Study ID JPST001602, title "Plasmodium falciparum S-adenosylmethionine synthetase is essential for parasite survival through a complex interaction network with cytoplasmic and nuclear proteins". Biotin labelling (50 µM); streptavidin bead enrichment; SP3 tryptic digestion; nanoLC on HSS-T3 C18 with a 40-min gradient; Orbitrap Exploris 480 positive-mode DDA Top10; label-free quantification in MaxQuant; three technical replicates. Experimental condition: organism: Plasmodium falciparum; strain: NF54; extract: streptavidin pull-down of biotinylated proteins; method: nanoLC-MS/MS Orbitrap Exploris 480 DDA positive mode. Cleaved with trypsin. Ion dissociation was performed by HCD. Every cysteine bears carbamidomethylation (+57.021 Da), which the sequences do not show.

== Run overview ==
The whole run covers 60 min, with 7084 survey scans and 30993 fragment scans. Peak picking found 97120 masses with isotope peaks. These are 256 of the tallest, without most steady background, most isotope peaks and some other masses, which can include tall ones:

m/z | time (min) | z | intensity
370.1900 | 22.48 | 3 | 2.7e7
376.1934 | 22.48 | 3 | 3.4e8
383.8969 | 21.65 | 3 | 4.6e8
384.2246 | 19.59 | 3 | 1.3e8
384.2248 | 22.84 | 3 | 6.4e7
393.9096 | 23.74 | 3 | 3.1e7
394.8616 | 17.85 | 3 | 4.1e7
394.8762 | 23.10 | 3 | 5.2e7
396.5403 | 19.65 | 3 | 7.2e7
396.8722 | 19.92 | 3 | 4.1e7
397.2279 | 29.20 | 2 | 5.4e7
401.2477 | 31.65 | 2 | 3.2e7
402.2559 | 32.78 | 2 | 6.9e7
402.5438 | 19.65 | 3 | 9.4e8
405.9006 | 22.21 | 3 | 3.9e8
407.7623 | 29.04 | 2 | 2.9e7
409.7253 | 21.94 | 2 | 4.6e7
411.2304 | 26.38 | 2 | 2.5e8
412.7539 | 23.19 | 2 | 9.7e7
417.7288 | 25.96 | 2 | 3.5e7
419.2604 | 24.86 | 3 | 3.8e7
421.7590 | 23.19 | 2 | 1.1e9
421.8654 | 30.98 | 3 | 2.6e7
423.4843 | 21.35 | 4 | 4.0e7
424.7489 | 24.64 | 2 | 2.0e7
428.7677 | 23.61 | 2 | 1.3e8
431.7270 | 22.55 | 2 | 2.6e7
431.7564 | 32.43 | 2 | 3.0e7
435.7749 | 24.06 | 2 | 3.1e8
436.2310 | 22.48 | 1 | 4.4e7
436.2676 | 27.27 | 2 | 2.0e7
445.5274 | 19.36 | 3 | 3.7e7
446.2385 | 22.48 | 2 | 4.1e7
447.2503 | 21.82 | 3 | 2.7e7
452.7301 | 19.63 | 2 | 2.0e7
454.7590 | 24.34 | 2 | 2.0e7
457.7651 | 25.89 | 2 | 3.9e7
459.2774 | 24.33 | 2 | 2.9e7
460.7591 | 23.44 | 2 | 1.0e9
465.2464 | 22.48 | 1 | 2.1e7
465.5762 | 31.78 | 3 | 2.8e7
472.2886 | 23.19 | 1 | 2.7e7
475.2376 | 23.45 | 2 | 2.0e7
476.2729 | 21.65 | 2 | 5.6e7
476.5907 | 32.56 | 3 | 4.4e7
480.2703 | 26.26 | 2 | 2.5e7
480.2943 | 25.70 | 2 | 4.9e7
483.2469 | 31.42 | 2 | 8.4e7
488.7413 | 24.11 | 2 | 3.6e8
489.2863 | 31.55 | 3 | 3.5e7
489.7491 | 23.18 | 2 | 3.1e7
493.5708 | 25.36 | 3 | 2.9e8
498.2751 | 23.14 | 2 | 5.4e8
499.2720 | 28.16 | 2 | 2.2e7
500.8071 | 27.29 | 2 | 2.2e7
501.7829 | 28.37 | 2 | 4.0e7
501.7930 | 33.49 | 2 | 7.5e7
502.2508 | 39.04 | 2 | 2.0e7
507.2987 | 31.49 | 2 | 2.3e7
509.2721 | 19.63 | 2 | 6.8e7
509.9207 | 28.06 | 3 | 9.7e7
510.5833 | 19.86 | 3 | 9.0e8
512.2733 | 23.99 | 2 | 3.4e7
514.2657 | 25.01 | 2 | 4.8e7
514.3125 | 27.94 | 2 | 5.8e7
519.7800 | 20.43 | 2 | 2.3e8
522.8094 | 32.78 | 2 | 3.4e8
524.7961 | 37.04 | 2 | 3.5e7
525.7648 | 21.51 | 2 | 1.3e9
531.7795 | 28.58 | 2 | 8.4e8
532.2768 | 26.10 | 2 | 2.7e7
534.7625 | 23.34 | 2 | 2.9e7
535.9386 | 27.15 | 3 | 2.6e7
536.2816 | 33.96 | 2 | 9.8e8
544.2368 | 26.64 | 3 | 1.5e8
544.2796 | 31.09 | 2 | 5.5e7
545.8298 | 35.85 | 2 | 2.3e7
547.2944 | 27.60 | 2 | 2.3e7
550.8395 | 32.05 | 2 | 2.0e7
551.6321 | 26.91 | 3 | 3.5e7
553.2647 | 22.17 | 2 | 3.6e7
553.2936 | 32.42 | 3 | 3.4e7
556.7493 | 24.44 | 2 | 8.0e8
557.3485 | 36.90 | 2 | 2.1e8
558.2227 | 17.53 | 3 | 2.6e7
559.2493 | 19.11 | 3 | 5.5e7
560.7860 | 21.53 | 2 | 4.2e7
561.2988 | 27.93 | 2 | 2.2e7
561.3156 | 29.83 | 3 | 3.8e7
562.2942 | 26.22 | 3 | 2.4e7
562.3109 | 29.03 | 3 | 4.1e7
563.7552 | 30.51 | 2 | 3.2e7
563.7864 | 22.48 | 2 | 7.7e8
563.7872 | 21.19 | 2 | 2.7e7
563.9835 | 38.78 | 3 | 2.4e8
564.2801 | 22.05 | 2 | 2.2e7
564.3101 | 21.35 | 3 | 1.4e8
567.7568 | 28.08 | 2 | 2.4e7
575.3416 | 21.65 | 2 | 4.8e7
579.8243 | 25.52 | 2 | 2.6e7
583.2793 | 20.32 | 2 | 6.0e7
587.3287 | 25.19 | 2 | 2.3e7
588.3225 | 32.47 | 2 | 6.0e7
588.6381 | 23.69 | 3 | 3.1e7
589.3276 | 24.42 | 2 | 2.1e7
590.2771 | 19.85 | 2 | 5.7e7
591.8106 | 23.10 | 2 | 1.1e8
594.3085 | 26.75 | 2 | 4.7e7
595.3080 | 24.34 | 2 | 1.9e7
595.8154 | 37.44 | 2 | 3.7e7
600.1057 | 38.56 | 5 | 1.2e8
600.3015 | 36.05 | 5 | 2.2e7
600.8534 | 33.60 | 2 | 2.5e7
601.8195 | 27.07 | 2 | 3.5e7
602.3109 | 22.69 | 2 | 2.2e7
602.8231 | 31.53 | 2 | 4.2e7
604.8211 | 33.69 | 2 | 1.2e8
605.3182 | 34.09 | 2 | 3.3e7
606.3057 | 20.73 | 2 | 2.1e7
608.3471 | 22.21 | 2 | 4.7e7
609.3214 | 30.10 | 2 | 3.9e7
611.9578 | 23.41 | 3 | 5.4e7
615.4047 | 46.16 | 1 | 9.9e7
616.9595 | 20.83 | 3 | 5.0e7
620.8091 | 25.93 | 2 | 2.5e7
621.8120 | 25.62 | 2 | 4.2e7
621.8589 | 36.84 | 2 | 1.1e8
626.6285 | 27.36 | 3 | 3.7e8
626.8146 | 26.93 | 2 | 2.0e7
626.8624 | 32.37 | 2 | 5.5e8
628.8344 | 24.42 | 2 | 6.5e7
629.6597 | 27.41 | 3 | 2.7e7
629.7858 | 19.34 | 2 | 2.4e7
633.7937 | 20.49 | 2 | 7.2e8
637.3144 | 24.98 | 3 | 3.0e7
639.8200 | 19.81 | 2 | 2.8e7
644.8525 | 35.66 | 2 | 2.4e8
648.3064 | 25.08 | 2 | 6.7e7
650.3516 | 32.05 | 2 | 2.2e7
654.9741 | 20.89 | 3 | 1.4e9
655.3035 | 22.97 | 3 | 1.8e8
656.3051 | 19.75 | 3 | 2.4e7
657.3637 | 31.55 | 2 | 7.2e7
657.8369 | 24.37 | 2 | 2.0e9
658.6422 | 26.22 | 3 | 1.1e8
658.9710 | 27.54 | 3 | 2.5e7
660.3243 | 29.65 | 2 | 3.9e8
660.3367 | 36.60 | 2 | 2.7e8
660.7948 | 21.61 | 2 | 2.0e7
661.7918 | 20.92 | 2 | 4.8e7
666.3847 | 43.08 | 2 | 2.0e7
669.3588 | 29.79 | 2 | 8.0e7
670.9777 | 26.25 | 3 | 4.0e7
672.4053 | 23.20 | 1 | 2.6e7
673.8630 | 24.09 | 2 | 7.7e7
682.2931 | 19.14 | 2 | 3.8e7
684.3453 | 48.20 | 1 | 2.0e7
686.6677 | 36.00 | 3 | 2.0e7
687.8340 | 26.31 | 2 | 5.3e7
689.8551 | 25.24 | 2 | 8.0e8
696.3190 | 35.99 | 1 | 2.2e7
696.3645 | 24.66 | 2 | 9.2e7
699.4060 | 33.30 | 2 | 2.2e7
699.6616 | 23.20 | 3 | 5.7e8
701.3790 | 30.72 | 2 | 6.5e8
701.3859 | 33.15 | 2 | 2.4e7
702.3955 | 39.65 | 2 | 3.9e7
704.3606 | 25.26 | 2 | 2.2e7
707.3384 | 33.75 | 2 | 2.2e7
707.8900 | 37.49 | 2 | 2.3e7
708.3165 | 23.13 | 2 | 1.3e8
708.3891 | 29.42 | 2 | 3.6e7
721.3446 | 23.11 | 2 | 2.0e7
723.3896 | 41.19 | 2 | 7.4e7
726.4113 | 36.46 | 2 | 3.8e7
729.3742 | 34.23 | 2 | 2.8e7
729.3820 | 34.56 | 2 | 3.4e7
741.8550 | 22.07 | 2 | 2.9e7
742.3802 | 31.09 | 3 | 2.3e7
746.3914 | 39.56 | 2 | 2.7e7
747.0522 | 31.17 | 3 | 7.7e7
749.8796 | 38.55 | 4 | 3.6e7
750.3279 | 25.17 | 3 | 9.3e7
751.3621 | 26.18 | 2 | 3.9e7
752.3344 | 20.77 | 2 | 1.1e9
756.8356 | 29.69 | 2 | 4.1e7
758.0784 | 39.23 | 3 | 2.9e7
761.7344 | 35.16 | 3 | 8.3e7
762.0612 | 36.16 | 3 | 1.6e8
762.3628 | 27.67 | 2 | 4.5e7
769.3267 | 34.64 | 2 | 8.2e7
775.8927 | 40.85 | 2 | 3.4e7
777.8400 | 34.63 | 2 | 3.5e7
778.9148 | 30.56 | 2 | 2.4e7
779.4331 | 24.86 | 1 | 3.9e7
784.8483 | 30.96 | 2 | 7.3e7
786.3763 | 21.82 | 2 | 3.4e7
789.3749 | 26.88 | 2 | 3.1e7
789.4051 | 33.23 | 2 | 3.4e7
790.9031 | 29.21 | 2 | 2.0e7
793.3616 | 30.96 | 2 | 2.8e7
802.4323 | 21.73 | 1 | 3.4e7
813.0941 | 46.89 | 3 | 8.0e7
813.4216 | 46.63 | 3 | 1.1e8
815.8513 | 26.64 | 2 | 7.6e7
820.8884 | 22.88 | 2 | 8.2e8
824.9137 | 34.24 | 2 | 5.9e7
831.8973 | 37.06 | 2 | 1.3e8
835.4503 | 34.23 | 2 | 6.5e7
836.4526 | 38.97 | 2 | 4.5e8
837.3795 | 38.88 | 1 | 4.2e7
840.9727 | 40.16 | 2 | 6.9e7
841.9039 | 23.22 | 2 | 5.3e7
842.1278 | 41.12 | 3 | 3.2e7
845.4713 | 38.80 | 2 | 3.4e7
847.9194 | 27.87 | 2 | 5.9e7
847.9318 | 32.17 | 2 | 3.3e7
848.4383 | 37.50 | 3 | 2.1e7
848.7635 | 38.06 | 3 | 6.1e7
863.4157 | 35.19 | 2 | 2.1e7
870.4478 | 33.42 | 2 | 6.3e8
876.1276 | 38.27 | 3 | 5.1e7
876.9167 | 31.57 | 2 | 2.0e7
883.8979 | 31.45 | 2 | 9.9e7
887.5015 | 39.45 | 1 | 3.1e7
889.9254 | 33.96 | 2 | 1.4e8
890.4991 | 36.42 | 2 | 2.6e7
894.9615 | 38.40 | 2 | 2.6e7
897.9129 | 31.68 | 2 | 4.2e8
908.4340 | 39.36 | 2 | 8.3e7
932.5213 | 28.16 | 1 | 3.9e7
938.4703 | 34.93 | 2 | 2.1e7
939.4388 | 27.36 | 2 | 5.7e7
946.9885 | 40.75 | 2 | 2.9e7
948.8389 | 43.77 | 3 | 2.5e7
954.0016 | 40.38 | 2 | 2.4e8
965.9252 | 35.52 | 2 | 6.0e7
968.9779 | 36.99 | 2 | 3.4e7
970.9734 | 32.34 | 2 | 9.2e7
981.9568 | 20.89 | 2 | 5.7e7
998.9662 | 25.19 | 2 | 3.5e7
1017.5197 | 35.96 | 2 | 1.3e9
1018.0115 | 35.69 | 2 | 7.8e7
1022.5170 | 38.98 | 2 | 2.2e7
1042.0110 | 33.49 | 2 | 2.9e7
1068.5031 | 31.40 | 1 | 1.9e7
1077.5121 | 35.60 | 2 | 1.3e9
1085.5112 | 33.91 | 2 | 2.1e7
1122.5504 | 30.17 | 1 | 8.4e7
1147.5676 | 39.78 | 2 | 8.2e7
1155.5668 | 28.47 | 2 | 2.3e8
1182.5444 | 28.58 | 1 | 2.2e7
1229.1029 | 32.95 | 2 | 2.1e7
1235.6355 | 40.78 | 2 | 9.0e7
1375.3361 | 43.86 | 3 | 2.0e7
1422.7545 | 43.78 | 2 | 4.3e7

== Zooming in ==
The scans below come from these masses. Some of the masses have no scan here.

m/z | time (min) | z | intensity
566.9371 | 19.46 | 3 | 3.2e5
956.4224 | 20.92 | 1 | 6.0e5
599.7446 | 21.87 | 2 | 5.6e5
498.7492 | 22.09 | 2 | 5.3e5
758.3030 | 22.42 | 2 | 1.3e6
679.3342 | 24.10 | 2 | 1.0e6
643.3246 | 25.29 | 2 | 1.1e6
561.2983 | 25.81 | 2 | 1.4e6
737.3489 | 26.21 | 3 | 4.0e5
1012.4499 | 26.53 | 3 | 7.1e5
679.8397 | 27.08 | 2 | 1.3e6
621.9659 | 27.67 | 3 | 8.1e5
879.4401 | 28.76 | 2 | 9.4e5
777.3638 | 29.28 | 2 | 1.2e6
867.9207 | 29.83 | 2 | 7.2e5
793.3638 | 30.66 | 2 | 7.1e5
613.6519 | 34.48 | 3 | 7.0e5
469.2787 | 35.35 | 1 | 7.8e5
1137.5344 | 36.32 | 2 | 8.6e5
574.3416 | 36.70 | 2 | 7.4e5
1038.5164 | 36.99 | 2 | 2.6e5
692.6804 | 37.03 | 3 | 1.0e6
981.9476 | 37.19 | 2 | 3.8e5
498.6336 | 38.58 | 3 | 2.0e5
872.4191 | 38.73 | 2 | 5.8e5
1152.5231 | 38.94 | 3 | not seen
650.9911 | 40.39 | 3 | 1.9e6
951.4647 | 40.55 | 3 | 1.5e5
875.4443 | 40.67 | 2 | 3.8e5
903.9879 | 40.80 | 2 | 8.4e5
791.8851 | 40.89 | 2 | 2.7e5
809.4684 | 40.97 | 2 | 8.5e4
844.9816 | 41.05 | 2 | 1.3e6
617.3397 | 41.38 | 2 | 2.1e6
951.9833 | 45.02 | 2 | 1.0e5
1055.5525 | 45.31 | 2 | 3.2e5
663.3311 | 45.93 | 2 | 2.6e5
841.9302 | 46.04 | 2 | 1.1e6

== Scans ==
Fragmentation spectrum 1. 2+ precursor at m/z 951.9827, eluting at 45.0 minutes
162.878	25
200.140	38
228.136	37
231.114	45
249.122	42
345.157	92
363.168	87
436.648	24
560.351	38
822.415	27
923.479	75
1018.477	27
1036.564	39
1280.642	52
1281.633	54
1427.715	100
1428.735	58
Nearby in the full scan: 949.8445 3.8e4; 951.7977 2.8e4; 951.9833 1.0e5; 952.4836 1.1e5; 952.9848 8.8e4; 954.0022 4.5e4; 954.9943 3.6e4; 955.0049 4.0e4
Labelled peaks:
ion	m/z
y5+	560.351
y8+	923.479
y9+	1036.564
y11+	1280.642
y12+	1427.715
b2+	249.122
b3+	363.168
b2-H2O+	231.114
b3-H2O+	345.157
int. NI-CO	200.140
int. NI	228.136
Putative peptide: FTNIFDEITFDNVLSK
How sure: high

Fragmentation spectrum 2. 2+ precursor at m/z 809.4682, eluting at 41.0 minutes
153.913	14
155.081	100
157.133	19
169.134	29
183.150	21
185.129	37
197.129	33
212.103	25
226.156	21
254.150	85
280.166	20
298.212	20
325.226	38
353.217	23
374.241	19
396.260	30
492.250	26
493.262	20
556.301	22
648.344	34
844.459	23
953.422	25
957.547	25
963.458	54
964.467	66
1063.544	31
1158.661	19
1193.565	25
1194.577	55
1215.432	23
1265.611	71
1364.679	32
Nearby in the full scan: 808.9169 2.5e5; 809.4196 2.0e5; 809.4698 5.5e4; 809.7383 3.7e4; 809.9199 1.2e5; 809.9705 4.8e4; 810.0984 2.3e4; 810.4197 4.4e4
Labelled peaks:
ion	m/z
y3+	374.241
y7+	844.459
y8+	957.547
b2+	185.129
b3+	298.212
a2+	157.133
Putative peptide: LALYSLLNDQINLK
How sure: high
Looks chimeric with: GPVVAMVWEGVDMVK/2 at m/z 808.92, with b2+ 155.081, b3+ 254.150, b4+ 353.217, y4+ 492.250, y6+ 648.344, y8+ 963.458

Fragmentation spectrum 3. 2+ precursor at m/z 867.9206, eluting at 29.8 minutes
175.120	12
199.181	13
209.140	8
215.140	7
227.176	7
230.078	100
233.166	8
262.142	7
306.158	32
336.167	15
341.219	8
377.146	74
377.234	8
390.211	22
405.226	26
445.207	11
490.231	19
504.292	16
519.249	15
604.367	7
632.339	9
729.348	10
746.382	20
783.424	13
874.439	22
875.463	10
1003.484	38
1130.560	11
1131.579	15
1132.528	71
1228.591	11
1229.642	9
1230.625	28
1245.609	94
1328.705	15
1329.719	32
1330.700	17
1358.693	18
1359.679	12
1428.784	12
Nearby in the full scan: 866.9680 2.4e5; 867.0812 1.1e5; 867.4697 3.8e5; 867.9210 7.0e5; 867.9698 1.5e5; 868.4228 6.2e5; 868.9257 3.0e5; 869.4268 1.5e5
Labelled peaks:
ion	m/z
y1+	175.120
y3+	390.211
y4+	519.249
y5+	632.339
y6+	746.382
y7+	874.439
y8+	1003.484
y9+	1132.528
y10+	1245.609
y11+	1358.693
b2+	230.078
b3+	377.146
b4+	490.231
y6-NH3+	729.348
y10-NH3+	1228.591
int. IL-CO	199.181
int. IL	227.176
Putative peptide: DNFILEEQNLESQR
How sure: very high

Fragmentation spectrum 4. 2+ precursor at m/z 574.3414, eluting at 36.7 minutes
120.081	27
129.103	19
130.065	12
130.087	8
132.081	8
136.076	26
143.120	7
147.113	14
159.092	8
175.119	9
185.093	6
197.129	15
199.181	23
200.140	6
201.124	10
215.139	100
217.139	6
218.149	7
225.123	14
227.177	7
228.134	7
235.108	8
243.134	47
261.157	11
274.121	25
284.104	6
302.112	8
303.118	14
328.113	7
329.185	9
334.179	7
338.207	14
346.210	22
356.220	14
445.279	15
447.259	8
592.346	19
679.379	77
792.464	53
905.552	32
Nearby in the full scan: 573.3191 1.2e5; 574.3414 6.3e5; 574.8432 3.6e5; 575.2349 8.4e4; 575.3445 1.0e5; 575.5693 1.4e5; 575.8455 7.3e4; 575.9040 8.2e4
Labelled peaks:
ion	m/z
y1+	147.113
y2+	218.149
y3+	346.210
y4+	445.279
y5+	592.346
y6+	679.379
y7+	792.464
y8+	905.552
b2+	243.134
b3+	356.220
y1-H2O+	129.103
y1-NH3+	130.087
y2-H2O+	200.140
y2-NH3+	201.124
y3-NH3+	329.185
b2-H2O+	225.123
b3-H2O+	338.207
a2+	215.139
int. LL-CO	199.181
int. LL	227.177
int. VQ	228.134
int. SF	235.108
int. SFV	334.179
int. LSFV	447.259
F immonium	120.081
Putative peptide: ELLLSFVQAK
How sure: very high

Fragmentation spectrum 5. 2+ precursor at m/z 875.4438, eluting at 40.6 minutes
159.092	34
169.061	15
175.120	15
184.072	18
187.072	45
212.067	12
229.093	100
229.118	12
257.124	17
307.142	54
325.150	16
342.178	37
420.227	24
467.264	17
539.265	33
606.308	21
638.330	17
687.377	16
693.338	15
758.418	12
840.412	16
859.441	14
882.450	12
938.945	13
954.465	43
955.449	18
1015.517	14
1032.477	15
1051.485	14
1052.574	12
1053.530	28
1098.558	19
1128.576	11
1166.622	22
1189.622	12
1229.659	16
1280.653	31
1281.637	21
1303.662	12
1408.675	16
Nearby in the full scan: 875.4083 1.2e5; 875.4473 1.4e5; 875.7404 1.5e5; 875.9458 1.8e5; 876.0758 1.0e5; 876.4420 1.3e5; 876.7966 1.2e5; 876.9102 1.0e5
Labelled peaks:
ion	m/z
y2+	307.142
y3+	420.227
y4+	606.308
y5+	693.338
y6+	840.412
y7+	954.465
y8+	1053.530
y9+	1166.622
y10+	1280.653
b2+	229.093
b3+	342.178
b2-NH3+	212.067
b3-NH3+	325.150
W immonium	159.092
Putative peptide: NNLQNLVNFSWICK
How sure: very high

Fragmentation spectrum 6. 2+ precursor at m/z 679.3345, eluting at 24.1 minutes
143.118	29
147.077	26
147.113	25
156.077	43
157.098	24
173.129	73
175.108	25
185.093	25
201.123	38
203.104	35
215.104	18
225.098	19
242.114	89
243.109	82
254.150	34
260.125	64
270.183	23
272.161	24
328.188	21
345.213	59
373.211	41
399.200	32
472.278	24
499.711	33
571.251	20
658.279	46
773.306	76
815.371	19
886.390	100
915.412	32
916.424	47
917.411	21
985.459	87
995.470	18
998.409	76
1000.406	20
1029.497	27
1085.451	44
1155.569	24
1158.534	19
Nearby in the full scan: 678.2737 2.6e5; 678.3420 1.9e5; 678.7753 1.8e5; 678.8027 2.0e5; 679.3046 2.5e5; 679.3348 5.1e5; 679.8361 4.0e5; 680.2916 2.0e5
Labelled peaks:
ion	m/z
y1+	156.077
y2+	243.109
y4+	399.200
y6+	571.251
y7+	658.279
y8+	773.306
y9+	886.390
y10+	985.459
y12+	1155.569
b2+	203.104
b3+	260.125
b4+	373.211
b5+	472.278
y2-H2O+	225.098
b2-H2O+	185.093
b3-H2O+	242.114
a2+	175.108
a4+	345.213
int. GV	157.098
int. TGI-H2O	254.150
int. GIV	270.183
int. TGI	272.161
int. VLD	328.188
Putative peptide: TTGIVLDSGDGVSH
How sure: very high

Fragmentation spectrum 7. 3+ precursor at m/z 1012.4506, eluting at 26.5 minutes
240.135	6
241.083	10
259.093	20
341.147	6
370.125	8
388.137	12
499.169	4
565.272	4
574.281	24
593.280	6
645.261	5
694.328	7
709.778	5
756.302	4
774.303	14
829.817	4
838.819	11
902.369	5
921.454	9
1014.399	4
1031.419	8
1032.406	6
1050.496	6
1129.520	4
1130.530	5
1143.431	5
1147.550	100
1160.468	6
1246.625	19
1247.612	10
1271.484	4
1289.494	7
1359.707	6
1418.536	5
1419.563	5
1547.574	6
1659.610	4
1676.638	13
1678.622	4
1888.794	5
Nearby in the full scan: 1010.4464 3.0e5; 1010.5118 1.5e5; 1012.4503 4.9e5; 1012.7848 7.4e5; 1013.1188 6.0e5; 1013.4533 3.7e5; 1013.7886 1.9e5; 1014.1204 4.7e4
Labelled peaks:
ion	m/z
y5+	593.280
y6+	694.328
y8+	921.454
y9+	1050.496
y10+	1147.550
y10++	574.281
y11+	1246.625
y12+	1359.707
b5+	645.261
b7+	902.369
b8+	1031.419
b9+	1160.468
b10+	1289.494
b11+	1418.536
b11++	709.778
b12+	1547.574
b12++	774.303
b13+	1676.638
b13++	838.819
b15+	1888.794
y10-H2O+	1129.520
y10-NH3+	1130.530
y10-H2O++	565.272
b2-H2O+	240.135
b6-NH3+	756.302
b8-NH3+	1014.399
b9-NH3+	1143.431
b10-H2O+	1271.484
b13-NH3+	1659.610
b13-H2O++	829.817
int. EE-H2O	241.083
int. EE	259.093
int. PEN	341.147
int. EEE-H2O	370.125
int. EEE	388.137
Putative peptide: EKEEEQEEEEEEEIVPENLTTEESK
How sure: very high

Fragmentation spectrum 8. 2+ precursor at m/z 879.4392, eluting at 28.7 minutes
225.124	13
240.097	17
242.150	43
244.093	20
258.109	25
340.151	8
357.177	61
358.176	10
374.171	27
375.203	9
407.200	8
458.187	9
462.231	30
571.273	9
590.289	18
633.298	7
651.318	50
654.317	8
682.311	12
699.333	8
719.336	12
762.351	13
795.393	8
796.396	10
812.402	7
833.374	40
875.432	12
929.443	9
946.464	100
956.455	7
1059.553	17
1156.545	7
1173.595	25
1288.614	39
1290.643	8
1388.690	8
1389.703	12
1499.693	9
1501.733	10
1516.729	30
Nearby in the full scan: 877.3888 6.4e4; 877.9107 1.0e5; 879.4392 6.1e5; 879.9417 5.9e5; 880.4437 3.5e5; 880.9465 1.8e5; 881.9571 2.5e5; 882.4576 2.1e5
Labelled peaks:
ion	m/z
y3+	375.203
y4+	462.231
y5+	590.289
y6+	719.336
y7+	833.374
y8+	946.464
y9+	1059.553
y10+	1173.595
y11+	1288.614
y13+	1516.729
b2+	242.150
b3+	357.177
b6+	699.333
y3-NH3+	358.176
y8-NH3+	929.443
y10-NH3+	1156.545
y13-NH3+	1499.693
b2-NH3+	225.124
b3-NH3+	340.151
b6-NH3+	682.311
b7-NH3+	795.393
int. EQ-H2O	240.097
int. QD	244.093
int. EQ	258.109
int. DIDN	458.187
Putative peptide: LQDIDNILNEQSNNK
How sure: very high

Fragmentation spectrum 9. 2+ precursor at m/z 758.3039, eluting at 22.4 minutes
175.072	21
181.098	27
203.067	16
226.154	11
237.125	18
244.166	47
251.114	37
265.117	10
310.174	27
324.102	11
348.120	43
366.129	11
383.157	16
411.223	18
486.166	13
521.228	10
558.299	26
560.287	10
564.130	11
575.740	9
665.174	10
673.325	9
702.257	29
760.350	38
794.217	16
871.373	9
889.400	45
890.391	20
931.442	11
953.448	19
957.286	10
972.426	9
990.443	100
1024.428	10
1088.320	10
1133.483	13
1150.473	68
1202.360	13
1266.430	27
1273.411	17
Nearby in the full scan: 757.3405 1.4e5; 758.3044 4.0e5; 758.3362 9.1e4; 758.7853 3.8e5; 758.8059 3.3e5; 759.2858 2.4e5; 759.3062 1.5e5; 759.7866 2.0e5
Labelled peaks:
ion	m/z
y2+	310.174
y3+	411.223
y4+	558.299
y5+	673.325
y6+	760.350
y7+	889.400
y8+	990.443
y9+	1150.473
y9++	575.740
b2+	203.067
b3+	366.129
y7-H2O+	871.373
y8-H2O+	972.426
b3-H2O+	348.120
a2+	175.072
int. TY-CO	237.125
int. TY	265.117
int. YC	324.102
Putative peptide: DSYCTESDFTYK
How sure: very high

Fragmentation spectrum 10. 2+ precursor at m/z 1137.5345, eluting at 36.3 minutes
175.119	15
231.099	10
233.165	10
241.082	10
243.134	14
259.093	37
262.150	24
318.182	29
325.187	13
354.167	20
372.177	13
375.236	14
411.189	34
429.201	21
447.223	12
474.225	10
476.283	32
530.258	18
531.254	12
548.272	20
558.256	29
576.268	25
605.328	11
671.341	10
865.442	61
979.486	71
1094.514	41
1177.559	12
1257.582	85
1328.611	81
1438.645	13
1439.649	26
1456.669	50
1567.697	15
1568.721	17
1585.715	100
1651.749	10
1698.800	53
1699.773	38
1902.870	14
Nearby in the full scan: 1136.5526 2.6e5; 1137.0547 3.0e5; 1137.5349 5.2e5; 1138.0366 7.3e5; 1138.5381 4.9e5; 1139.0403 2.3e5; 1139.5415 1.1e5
Labelled peaks:
ion	m/z
y1+	175.119
y2+	262.150
y3+	375.236
y4+	476.283
y5+	605.328
y7+	865.442
y8+	979.486
y9+	1094.514
y10+	1257.582
y11+	1328.611
y12+	1456.669
y13+	1585.715
y14+	1698.800
b2+	259.093
b3+	372.177
b4+	429.201
b5+	576.268
y12-NH3+	1439.649
y13-H2O+	1567.697
b2-H2O+	241.082
b3-H2O+	354.167
b4-H2O+	411.189
b5-H2O+	558.256
b6-H2O+	671.341
a2+	231.099
a5+	548.272
int. EL	243.134
int. LGF	318.182
int. ELGF	447.223
Putative peptide: EELGFIEQAYDNPYETLSR
How sure: very high

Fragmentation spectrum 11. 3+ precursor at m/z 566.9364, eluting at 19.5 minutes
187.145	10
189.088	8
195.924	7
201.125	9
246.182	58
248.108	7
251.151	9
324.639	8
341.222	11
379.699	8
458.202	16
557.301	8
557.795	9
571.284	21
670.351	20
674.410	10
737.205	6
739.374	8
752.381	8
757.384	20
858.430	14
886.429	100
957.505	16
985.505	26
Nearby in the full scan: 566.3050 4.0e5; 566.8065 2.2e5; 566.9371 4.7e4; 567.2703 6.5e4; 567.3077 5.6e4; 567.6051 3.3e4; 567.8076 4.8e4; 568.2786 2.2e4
Labelled peaks: none
Putative peptide: no confident match
A peptide near this m/z would explain some peaks: RGEDIVSEVK/2 at m/z 566.31, with y2+ 246.182, b4+ 458.202, b5+ 571.284, b6+ 670.351, y6+ 674.410, b7+ 757.384, b8+ 886.429

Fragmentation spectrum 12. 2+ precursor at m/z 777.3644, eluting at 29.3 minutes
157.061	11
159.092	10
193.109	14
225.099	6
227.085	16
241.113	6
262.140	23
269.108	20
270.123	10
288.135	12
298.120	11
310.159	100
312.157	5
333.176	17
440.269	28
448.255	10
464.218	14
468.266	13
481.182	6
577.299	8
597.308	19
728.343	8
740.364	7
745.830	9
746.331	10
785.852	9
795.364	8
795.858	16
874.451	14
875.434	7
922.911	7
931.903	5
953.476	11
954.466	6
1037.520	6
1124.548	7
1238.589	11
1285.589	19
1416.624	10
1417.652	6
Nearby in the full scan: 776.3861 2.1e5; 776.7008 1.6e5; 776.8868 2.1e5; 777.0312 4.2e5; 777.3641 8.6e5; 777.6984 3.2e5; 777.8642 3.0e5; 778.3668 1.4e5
Labelled peaks:
ion	m/z
y7+	874.451
y8+	1037.520
y9+	1124.548
y10+	1238.589
b2-H2O+	298.120
a2+	288.135
W immonium	159.092
Putative peptide: EWNSYDLEQIEK
How sure: high

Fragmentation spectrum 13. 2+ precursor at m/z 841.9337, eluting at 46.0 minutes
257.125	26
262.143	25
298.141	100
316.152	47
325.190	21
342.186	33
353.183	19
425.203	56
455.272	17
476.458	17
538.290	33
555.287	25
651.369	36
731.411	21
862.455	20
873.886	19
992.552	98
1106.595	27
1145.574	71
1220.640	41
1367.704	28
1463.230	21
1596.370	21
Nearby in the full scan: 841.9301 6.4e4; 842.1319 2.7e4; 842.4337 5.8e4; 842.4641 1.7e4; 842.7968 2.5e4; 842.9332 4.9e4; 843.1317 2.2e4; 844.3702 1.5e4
Labelled peaks:
ion	m/z
y2+	262.143
y3+	425.203
y4+	538.290
y5+	651.369
y8+	992.552
y9+	1106.595
y10+	1220.640
y11+	1367.704
b3+	316.152
b10+	1145.574
b3-H2O+	298.141
int. NPL	325.190
int. PLM	342.186
int. PLMI	455.272
Putative peptide: DSLFNNPLMILYDK
How sure: high

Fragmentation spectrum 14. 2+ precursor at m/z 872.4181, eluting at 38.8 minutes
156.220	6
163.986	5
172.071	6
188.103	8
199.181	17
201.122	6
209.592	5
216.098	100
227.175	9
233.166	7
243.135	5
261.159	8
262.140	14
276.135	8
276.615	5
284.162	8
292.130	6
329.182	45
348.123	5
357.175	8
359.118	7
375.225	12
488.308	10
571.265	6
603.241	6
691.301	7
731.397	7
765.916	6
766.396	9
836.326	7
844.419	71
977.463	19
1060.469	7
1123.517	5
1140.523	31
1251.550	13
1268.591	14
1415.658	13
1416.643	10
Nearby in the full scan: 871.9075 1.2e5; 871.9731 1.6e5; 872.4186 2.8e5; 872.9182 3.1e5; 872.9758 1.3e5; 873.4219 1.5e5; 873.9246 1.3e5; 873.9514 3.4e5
Labelled peaks:
ion	m/z
y2+	262.140
y3+	375.225
y4+	488.308
y6+	731.397
y8+	977.463
y9+	1140.523
y10+	1268.591
y11+	1415.658
b2+	216.098
b3+	329.182
y10-NH3+	1251.550
a2+	188.103
int. II-CO	199.181
int. II	227.175
int. LF-CO	233.166
int. EI	243.135
int. LF	261.159
int. FQ	276.135
int. QY	292.130
int. NEI	357.175
int. DNE	359.118
Putative peptide: TNLFQYMDNEIIDK
How sure: very high

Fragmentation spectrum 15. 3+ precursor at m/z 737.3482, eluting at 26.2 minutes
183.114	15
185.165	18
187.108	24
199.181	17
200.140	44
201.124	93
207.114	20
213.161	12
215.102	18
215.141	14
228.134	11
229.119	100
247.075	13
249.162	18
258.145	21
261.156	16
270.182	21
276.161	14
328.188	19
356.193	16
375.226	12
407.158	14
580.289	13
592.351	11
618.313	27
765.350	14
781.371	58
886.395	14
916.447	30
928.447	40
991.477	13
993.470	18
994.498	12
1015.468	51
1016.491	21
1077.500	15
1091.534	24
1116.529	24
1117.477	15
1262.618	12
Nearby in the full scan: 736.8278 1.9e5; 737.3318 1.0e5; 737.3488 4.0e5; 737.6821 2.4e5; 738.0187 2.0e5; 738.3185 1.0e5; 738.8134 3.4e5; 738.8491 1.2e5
Labelled peaks:
ion	m/z
y2+	276.161
y3+	375.226
y5+	618.313
y6+	781.371
y7+	928.447
y8+	1015.468
y9+	1116.529
y17++	991.477
b2+	229.119
b3+	328.188
b9+	993.470
y2-H2O+	258.145
b10-NH3+	1077.500
a2+	201.124
int. VL-CO	185.165
int. LN-CO	200.140
int. VL	213.161
int. LN	228.134
int. YNE	407.158
Putative peptide: VEVLNHN(deam)GETTSFYNEVEK
How sure: moderate
Other possibilities: VEVLN(deam)HNGETTSFYNEVEK [very low]

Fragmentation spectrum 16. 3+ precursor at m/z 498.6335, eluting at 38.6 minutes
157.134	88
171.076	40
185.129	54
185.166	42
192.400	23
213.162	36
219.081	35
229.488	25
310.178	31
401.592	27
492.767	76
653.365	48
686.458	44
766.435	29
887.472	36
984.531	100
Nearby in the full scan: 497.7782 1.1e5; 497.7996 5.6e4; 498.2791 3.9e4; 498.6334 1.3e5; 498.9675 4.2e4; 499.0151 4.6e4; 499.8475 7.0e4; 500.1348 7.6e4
Labelled peaks:
ion	m/z
y5+	653.365
y7+	887.472
y8+	984.531
y8++	492.767
b2+	185.129
a2+	157.134
int. LV-CO	185.166
int. LV	213.162
Putative peptide: IALVLPSFHEVLR
How sure: high

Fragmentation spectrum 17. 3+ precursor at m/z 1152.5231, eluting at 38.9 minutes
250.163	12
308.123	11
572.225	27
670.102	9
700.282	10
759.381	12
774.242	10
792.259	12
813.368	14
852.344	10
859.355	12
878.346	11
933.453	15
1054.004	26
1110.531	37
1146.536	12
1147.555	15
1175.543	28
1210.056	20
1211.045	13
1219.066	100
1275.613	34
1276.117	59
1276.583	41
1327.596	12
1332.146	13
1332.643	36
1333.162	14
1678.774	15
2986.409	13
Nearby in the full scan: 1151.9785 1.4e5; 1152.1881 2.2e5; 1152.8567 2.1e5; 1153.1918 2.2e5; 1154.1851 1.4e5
Labelled peaks: none
Putative peptide: not identified

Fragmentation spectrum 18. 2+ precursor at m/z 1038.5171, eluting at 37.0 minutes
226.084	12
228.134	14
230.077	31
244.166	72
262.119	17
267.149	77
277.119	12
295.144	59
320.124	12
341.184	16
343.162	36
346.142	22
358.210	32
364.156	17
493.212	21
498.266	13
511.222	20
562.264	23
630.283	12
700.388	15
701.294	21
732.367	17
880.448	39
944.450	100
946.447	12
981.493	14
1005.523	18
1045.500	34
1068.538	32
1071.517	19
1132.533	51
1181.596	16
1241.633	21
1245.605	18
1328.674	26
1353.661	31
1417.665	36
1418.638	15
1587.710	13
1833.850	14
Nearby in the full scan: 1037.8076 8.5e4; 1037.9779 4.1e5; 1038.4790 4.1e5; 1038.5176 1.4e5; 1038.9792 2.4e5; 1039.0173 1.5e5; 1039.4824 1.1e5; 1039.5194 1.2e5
Labelled peaks:
ion	m/z
y2+	244.166
y3+	358.210
y8+	1005.523
y10+	1241.633
y11+	1328.674
y16++	981.493
b2+	230.077
b3+	343.162
b9+	1071.517
y3-NH3+	341.184
b13-H2O+	1587.710
Putative peptide: NDIYELSHVNFCLLNPK
How sure: very high

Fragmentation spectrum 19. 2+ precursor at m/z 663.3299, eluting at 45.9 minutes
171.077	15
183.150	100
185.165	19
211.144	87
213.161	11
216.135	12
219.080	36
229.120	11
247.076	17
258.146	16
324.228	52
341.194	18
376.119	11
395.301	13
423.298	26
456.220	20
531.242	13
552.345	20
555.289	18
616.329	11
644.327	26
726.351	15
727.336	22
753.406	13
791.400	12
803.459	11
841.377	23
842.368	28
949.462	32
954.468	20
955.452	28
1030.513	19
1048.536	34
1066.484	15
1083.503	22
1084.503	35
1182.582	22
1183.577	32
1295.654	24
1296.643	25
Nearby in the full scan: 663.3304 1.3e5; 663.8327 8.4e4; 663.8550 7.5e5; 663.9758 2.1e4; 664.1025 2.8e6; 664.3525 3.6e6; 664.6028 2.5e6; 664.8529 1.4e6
Labelled peaks:
ion	m/z
y7+	803.459
b2+	247.076
b3+	376.119
a2+	219.080
Putative peptide: DMEFIADMLLK
How sure: high

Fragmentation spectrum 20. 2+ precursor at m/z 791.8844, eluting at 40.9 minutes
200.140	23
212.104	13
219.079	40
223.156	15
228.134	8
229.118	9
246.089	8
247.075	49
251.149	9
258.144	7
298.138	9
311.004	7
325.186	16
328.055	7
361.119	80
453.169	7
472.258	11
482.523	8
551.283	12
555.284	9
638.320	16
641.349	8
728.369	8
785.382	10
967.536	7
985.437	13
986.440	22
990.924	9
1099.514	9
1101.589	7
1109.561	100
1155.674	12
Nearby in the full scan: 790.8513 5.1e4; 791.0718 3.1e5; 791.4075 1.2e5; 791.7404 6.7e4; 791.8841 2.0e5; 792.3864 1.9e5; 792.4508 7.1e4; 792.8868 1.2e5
Labelled peaks:
ion	m/z
y4+	551.283
y5+	638.320
y6+	785.382
y9+	1109.561
y9++	555.284
b2+	247.075
b3+	361.119
y2-NH3+	258.144
a2+	219.079
int. NI-CO	200.140
int. PN	212.104
int. NI	228.134
int. MN	246.089
int. NIP	325.186
int. PNIF	472.258
Putative peptide: DMNIPNIFSFEQK
How sure: very high

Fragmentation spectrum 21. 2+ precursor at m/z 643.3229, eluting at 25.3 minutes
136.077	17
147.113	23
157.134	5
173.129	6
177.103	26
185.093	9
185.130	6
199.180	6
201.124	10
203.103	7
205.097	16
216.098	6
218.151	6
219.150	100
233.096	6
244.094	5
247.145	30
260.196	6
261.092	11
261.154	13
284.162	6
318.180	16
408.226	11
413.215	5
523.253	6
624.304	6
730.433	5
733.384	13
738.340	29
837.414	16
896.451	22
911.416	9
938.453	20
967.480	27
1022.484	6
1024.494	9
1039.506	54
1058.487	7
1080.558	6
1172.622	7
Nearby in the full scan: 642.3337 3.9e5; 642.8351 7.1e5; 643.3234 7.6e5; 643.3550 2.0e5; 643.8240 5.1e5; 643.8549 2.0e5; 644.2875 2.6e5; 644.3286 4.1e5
Labelled peaks:
ion	m/z
y1+	147.113
y2+	261.154
y3+	408.226
y4+	523.253
y5+	624.304
y6+	738.340
y7+	837.414
y8+	938.453
y9+	1039.506
b2+	247.145
y9-NH3+	1022.484
a2+	219.150
int. VT-CO	173.129
int. TT-H2O	185.093
int. VT	201.124
int. TT	203.103
int. NT	216.098
Putative peptide: FVTTVNTDFNK
How sure: high

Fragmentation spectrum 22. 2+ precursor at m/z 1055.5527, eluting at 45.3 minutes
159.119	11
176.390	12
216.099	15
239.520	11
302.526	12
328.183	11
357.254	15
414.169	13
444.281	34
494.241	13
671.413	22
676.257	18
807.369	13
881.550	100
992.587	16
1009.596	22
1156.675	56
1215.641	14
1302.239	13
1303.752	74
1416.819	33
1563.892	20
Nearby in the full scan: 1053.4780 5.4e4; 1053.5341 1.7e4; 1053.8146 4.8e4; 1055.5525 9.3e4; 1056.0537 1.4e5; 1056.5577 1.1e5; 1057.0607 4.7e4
Labelled peaks:
ion	m/z
y3+	357.254
y4+	444.281
y6+	671.413
y8+	881.550
y9+	1009.596
y10+	1156.675
y11+	1303.752
y12+	1416.819
y13+	1563.892
b2+	216.099
y9-NH3+	992.587
b4-H2O+	414.169
b6-H2O+	676.257
Putative peptide: TNSEDFLFFQPINISPIK
How sure: very high

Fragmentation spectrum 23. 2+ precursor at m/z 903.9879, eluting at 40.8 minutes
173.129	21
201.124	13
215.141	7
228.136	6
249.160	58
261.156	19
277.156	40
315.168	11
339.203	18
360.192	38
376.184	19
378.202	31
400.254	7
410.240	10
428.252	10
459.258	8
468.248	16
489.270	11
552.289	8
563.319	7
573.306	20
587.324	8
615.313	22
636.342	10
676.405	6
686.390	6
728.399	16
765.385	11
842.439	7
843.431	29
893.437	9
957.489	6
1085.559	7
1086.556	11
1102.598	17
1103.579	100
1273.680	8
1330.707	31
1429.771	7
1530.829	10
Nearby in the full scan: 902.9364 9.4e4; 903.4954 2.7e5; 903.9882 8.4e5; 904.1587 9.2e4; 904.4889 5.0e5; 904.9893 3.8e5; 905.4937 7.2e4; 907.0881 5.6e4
Labelled peaks:
ion	m/z
y2+	261.156
y3+	376.184
y4+	489.270
y5+	636.342
y6+	765.385
y7+	893.437
y9+	1103.579
y9++	552.289
y11+	1273.680
y12+	1330.707
y13+	1429.771
y14+	1530.829
b2+	277.156
b3+	378.202
y9-H2O+	1085.559
y9-NH3+	1086.556
b3-H2O+	360.192
b4-H2O+	459.258
b6-H2O+	573.306
b7-H2O+	686.390
a2+	249.160
int. TV-CO	173.129
int. TV	201.124
int. IT	215.141
int. GGI	228.136
int. TVGG	315.168
int. PLQ	339.203
int. PLQE	468.248
int. PLQEF	615.313
int. PLQEFI	728.399
Putative peptide: YITVGGIPLQEFIN(deam)NK
How sure: high

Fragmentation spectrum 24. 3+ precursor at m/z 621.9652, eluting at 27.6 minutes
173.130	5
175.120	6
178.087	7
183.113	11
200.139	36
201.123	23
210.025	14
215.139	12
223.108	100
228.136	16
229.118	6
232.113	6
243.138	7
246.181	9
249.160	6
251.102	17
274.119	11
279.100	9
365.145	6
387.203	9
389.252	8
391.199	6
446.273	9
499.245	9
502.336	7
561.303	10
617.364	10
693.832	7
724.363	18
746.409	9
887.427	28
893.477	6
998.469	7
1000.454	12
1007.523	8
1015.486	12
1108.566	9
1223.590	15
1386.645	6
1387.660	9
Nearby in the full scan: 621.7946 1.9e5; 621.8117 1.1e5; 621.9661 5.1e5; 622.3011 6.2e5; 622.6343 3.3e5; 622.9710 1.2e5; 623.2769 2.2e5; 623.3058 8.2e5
Labelled peaks:
ion	m/z
y3+	389.252
y4+	502.336
y5+	617.364
y6+	746.409
y7+	893.477
y8+	1007.523
y9+	1108.566
y10+	1223.590
y11+	1386.645
y11++	693.832
b2+	251.102
b3+	365.145
a2+	223.108
int. YNL	391.199
y11+ M+1	1387.660
Putative peptide: SYNLYDTNFEDINKK
How sure: very high

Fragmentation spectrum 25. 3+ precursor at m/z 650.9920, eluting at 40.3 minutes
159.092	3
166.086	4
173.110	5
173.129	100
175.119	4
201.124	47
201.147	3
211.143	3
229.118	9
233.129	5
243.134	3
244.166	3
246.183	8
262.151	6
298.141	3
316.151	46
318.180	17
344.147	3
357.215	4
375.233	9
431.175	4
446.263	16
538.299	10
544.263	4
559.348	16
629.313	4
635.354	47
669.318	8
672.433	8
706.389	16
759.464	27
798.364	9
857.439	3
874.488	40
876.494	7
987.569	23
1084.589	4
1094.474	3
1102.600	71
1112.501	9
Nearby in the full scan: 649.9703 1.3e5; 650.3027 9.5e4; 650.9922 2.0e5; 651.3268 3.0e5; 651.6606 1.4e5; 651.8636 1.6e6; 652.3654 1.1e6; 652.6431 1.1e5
Labelled peaks: none
Putative peptide: none found

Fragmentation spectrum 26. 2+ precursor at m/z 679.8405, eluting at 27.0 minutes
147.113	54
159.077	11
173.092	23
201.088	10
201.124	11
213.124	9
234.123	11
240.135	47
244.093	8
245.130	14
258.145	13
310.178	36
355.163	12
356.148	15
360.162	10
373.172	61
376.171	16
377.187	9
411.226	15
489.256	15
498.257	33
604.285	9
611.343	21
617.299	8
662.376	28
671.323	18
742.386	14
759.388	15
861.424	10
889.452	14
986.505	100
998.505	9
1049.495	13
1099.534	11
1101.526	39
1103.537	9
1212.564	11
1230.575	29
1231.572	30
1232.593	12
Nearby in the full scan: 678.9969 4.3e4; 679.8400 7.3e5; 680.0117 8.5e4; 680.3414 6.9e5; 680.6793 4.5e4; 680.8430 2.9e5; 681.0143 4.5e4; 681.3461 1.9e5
Labelled peaks:
ion	m/z
y1+	147.113
y2+	310.178
y3+	411.226
y4+	498.257
y5+	611.343
y6+	742.386
y7+	889.452
y8+	986.505
y9+	1101.526
y10+	1230.575
b2+	258.145
b3+	373.172
b5+	617.299
b7+	861.424
b9+	1049.495
b10+	1212.564
b2-H2O+	240.135
b3-H2O+	355.163
b3-NH3+	356.148
p-NH3++	671.323
int. LS	201.124
int. PF	245.130
int. PFM	376.171
int. PFML	489.256
y10+ M+1	1231.572
Putative peptide: KEDPFMLSTYK
How sure: very high

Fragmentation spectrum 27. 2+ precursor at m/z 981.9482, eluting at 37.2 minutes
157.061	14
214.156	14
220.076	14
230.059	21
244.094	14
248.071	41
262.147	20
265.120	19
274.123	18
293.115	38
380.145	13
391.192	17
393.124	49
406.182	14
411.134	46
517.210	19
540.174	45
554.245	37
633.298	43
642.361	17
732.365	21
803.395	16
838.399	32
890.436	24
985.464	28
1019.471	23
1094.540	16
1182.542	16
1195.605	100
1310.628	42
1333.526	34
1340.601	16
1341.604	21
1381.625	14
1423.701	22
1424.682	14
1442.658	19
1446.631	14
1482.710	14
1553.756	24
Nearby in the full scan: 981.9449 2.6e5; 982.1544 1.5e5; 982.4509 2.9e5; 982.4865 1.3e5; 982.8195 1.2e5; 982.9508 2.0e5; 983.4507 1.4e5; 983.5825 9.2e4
Labelled peaks:
ion	m/z
y4+	554.245
y7+	838.399
y8+	985.464
y10+	1195.605
y11+	1310.628
y12+	1423.701
b2+	248.071
b3+	411.134
b4+	540.174
b2-H2O+	230.059
b3-H2O+	393.124
a2+	220.076
int. YE-CO	265.120
int. YE	293.115
int. SYE	380.145
int. PLFGNI	642.361
Putative peptide: CSYEIDPLFGNIYEDK
How sure: very high

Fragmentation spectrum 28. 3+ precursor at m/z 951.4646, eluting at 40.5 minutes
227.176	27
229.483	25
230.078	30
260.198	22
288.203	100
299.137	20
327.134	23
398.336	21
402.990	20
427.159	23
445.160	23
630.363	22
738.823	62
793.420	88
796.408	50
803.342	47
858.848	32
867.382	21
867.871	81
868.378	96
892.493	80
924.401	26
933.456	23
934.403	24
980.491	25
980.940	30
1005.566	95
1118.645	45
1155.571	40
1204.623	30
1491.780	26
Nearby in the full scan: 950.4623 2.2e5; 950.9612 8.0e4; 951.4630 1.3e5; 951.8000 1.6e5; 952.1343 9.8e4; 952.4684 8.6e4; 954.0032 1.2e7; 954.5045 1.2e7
Labelled peaks:
ion	m/z
y2+	288.203
y5+	630.363
y6+	793.420
y7+	892.493
y8+	1005.566
y9+	1118.645
y12+	1491.780
y20++	1204.623
b2+	230.078
b4+	445.160
b8+	867.382
b9+	980.491
b13++	738.823
b14++	803.342
b15++	867.871
b16++	924.401
b17++	980.940
b4-H2O+	427.159
b15-H2O++	858.848
int. IL	227.176
b15++ M+1	868.378
Putative peptide: NN(deam)NTVSHVIEDHDEEILVYLNDIR
How sure: low
Other possibilities: N(deam)NNTVSHVIEDHDEEILVYLNDIR [very low]

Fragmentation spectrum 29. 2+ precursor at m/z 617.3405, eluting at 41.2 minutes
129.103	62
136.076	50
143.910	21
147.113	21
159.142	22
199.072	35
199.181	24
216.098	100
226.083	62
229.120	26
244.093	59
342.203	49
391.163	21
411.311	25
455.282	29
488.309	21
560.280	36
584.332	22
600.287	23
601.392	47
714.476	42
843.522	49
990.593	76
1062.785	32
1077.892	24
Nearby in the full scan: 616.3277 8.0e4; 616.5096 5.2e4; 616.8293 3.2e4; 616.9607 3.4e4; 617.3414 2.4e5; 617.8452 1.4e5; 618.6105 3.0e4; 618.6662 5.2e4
Labelled peaks:
ion	m/z
y1+	147.113
y4+	488.309
y5+	601.392
y6+	714.476
y7+	843.522
y8+	990.593
b2+	244.093
b3+	391.163
y1-H2O+	129.103
b2-H2O+	226.083
a2+	216.098
int. ID	229.120
int. IID	342.203
Putative peptide: NEFEIIDLIK
How sure: very high

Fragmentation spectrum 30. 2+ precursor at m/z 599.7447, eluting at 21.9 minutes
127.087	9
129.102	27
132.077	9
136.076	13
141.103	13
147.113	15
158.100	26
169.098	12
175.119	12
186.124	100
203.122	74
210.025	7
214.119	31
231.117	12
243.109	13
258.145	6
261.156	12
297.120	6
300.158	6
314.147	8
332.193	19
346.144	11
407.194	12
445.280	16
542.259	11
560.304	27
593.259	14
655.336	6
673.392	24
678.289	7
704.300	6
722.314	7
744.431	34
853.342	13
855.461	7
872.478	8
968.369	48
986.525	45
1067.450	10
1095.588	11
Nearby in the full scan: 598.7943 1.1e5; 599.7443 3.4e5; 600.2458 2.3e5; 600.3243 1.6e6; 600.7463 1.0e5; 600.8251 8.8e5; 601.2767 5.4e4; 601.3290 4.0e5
Labelled peaks:
ion	m/z
y1+	147.113
y3+	407.194
y5+	593.259
y6+	722.314
y7+	853.342
y8+	968.369
y9+	1067.450
b2+	231.117
b3+	346.144
y1-H2O+	129.102
y2-H2O+	258.145
y6-H2O+	704.300
a2+	203.122
Putative peptide: MVDMEGEMEK
How sure: very high
Looks chimeric with: NVNQAIDIANK/2 at m/z 600.32, with b2+ 214.119, y2+ 261.156, y3+ 332.193, y4+ 445.280, y5+ 560.304, y6+ 673.392, y7+ 744.431, y9+ 986.525

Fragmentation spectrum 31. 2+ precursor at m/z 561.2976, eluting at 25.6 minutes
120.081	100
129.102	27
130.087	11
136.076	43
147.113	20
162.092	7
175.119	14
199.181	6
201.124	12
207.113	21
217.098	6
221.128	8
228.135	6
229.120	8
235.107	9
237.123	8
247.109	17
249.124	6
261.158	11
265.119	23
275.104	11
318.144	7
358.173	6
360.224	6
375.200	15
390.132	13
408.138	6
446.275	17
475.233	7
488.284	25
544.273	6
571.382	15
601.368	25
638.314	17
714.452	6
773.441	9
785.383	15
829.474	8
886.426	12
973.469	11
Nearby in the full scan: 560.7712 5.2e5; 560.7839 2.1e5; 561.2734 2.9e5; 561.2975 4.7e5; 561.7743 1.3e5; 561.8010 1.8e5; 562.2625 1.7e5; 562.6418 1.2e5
Labelled peaks:
ion	m/z
y1+	147.113
y2+	261.158
y3+	375.200
y4+	488.284
y5+	601.368
y6+	714.452
y7+	829.474
b3+	408.138
y1-H2O+	129.102
y1-NH3+	130.087
y3-NH3+	358.173
b2-H2O+	275.104
b3-H2O+	390.132
a2+	265.119
Y immonium	136.076
Putative peptide: EYDIIINNK
How sure: very high
Looks chimeric with: FSTFYDNVK/2 at m/z 560.77, with b2+ 235.107, y3+ 360.224, y5+ 638.314, y6+ 785.383, y7+ 886.426, y8+ 973.469

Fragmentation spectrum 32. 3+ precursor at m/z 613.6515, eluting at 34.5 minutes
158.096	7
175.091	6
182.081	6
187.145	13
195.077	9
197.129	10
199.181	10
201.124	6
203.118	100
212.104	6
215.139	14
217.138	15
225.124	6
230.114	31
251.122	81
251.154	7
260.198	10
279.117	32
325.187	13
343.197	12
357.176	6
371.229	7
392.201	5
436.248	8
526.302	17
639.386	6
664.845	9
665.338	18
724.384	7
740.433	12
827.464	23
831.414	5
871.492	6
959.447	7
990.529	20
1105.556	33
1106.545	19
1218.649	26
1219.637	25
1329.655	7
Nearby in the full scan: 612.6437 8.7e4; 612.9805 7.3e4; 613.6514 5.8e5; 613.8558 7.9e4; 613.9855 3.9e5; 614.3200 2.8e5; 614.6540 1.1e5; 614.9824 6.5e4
Labelled peaks:
ion	m/z
y2+	260.198
y4+	526.302
y5+	639.386
y6+	740.433
y7+	827.464
y8+	990.529
y9+	1105.556
y10+	1218.649
y12++	724.384
b2+	279.117
b3+	392.201
y3-H2O+	371.229
y11-H2O++	664.845
y11-NH3++	665.338
b7-H2O+	831.414
a2+	251.122
int. IT-CO	187.145
int. IT-H2O	197.129
int. TQ-H2O	212.104
int. IT	215.139
int. TQ	230.114
int. ITQ-H2O	325.187
int. ITQ	343.197
int. QLD	357.176
Putative peptide: FMITQLDYSTLHEIK
How sure: very high

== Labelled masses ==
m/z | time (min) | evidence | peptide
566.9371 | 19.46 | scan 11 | no label
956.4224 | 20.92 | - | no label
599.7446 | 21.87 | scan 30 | MVDMEGEMEK
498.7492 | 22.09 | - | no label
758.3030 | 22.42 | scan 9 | DSYCTESDFTYK
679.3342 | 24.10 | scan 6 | TTGIVLDSGDGVSH
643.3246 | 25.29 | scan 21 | FVTTVNTDFNK
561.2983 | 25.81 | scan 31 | EYDIIINNK
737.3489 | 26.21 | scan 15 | VEVLNHN(deam)GETTSFYNEVEK (site uncertain)
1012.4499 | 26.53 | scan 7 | EKEEEQEEEEEEEIVPENLTTEESK
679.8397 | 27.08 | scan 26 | KEDPFMLSTYK
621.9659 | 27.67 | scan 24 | SYNLYDTNFEDINKK
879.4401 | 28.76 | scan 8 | LQDIDNILNEQSNNK
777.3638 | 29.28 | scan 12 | EWNSYDLEQIEK
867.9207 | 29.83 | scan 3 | DNFILEEQNLESQR
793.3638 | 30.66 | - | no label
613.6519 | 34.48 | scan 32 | FMITQLDYSTLHEIK
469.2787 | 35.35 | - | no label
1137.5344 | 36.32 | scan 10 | EELGFIEQAYDNPYETLSR
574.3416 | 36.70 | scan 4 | ELLLSFVQAK
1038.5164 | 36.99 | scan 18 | NDIYELSHVNFCLLNPK
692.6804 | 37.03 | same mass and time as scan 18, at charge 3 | NDIYELSHVNFCLLNPK
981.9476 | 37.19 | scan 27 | CSYEIDPLFGNIYEDK
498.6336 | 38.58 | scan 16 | IALVLPSFHEVLR
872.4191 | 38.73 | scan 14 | TNLFQYMDNEIIDK
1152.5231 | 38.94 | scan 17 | no label
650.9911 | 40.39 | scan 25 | no label
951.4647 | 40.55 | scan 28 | NN(deam)NTVSHVIEDHDEEILVYLNDIR (site uncertain)
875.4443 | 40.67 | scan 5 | NNLQNLVNFSWICK
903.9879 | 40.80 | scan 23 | YITVGGIPLQEFIN(deam)NK
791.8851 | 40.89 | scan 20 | DMNIPNIFSFEQK
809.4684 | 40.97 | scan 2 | LALYSLLNDQINLK
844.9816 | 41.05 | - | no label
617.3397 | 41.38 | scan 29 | NEFEIIDLIK
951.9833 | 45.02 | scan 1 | FTNIFDEITFDNVLSK
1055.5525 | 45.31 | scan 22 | TNSEDFLFFQPINISPIK
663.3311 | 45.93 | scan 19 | DMEFIADMLLK
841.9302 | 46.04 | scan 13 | DSLFNNPLMILYDK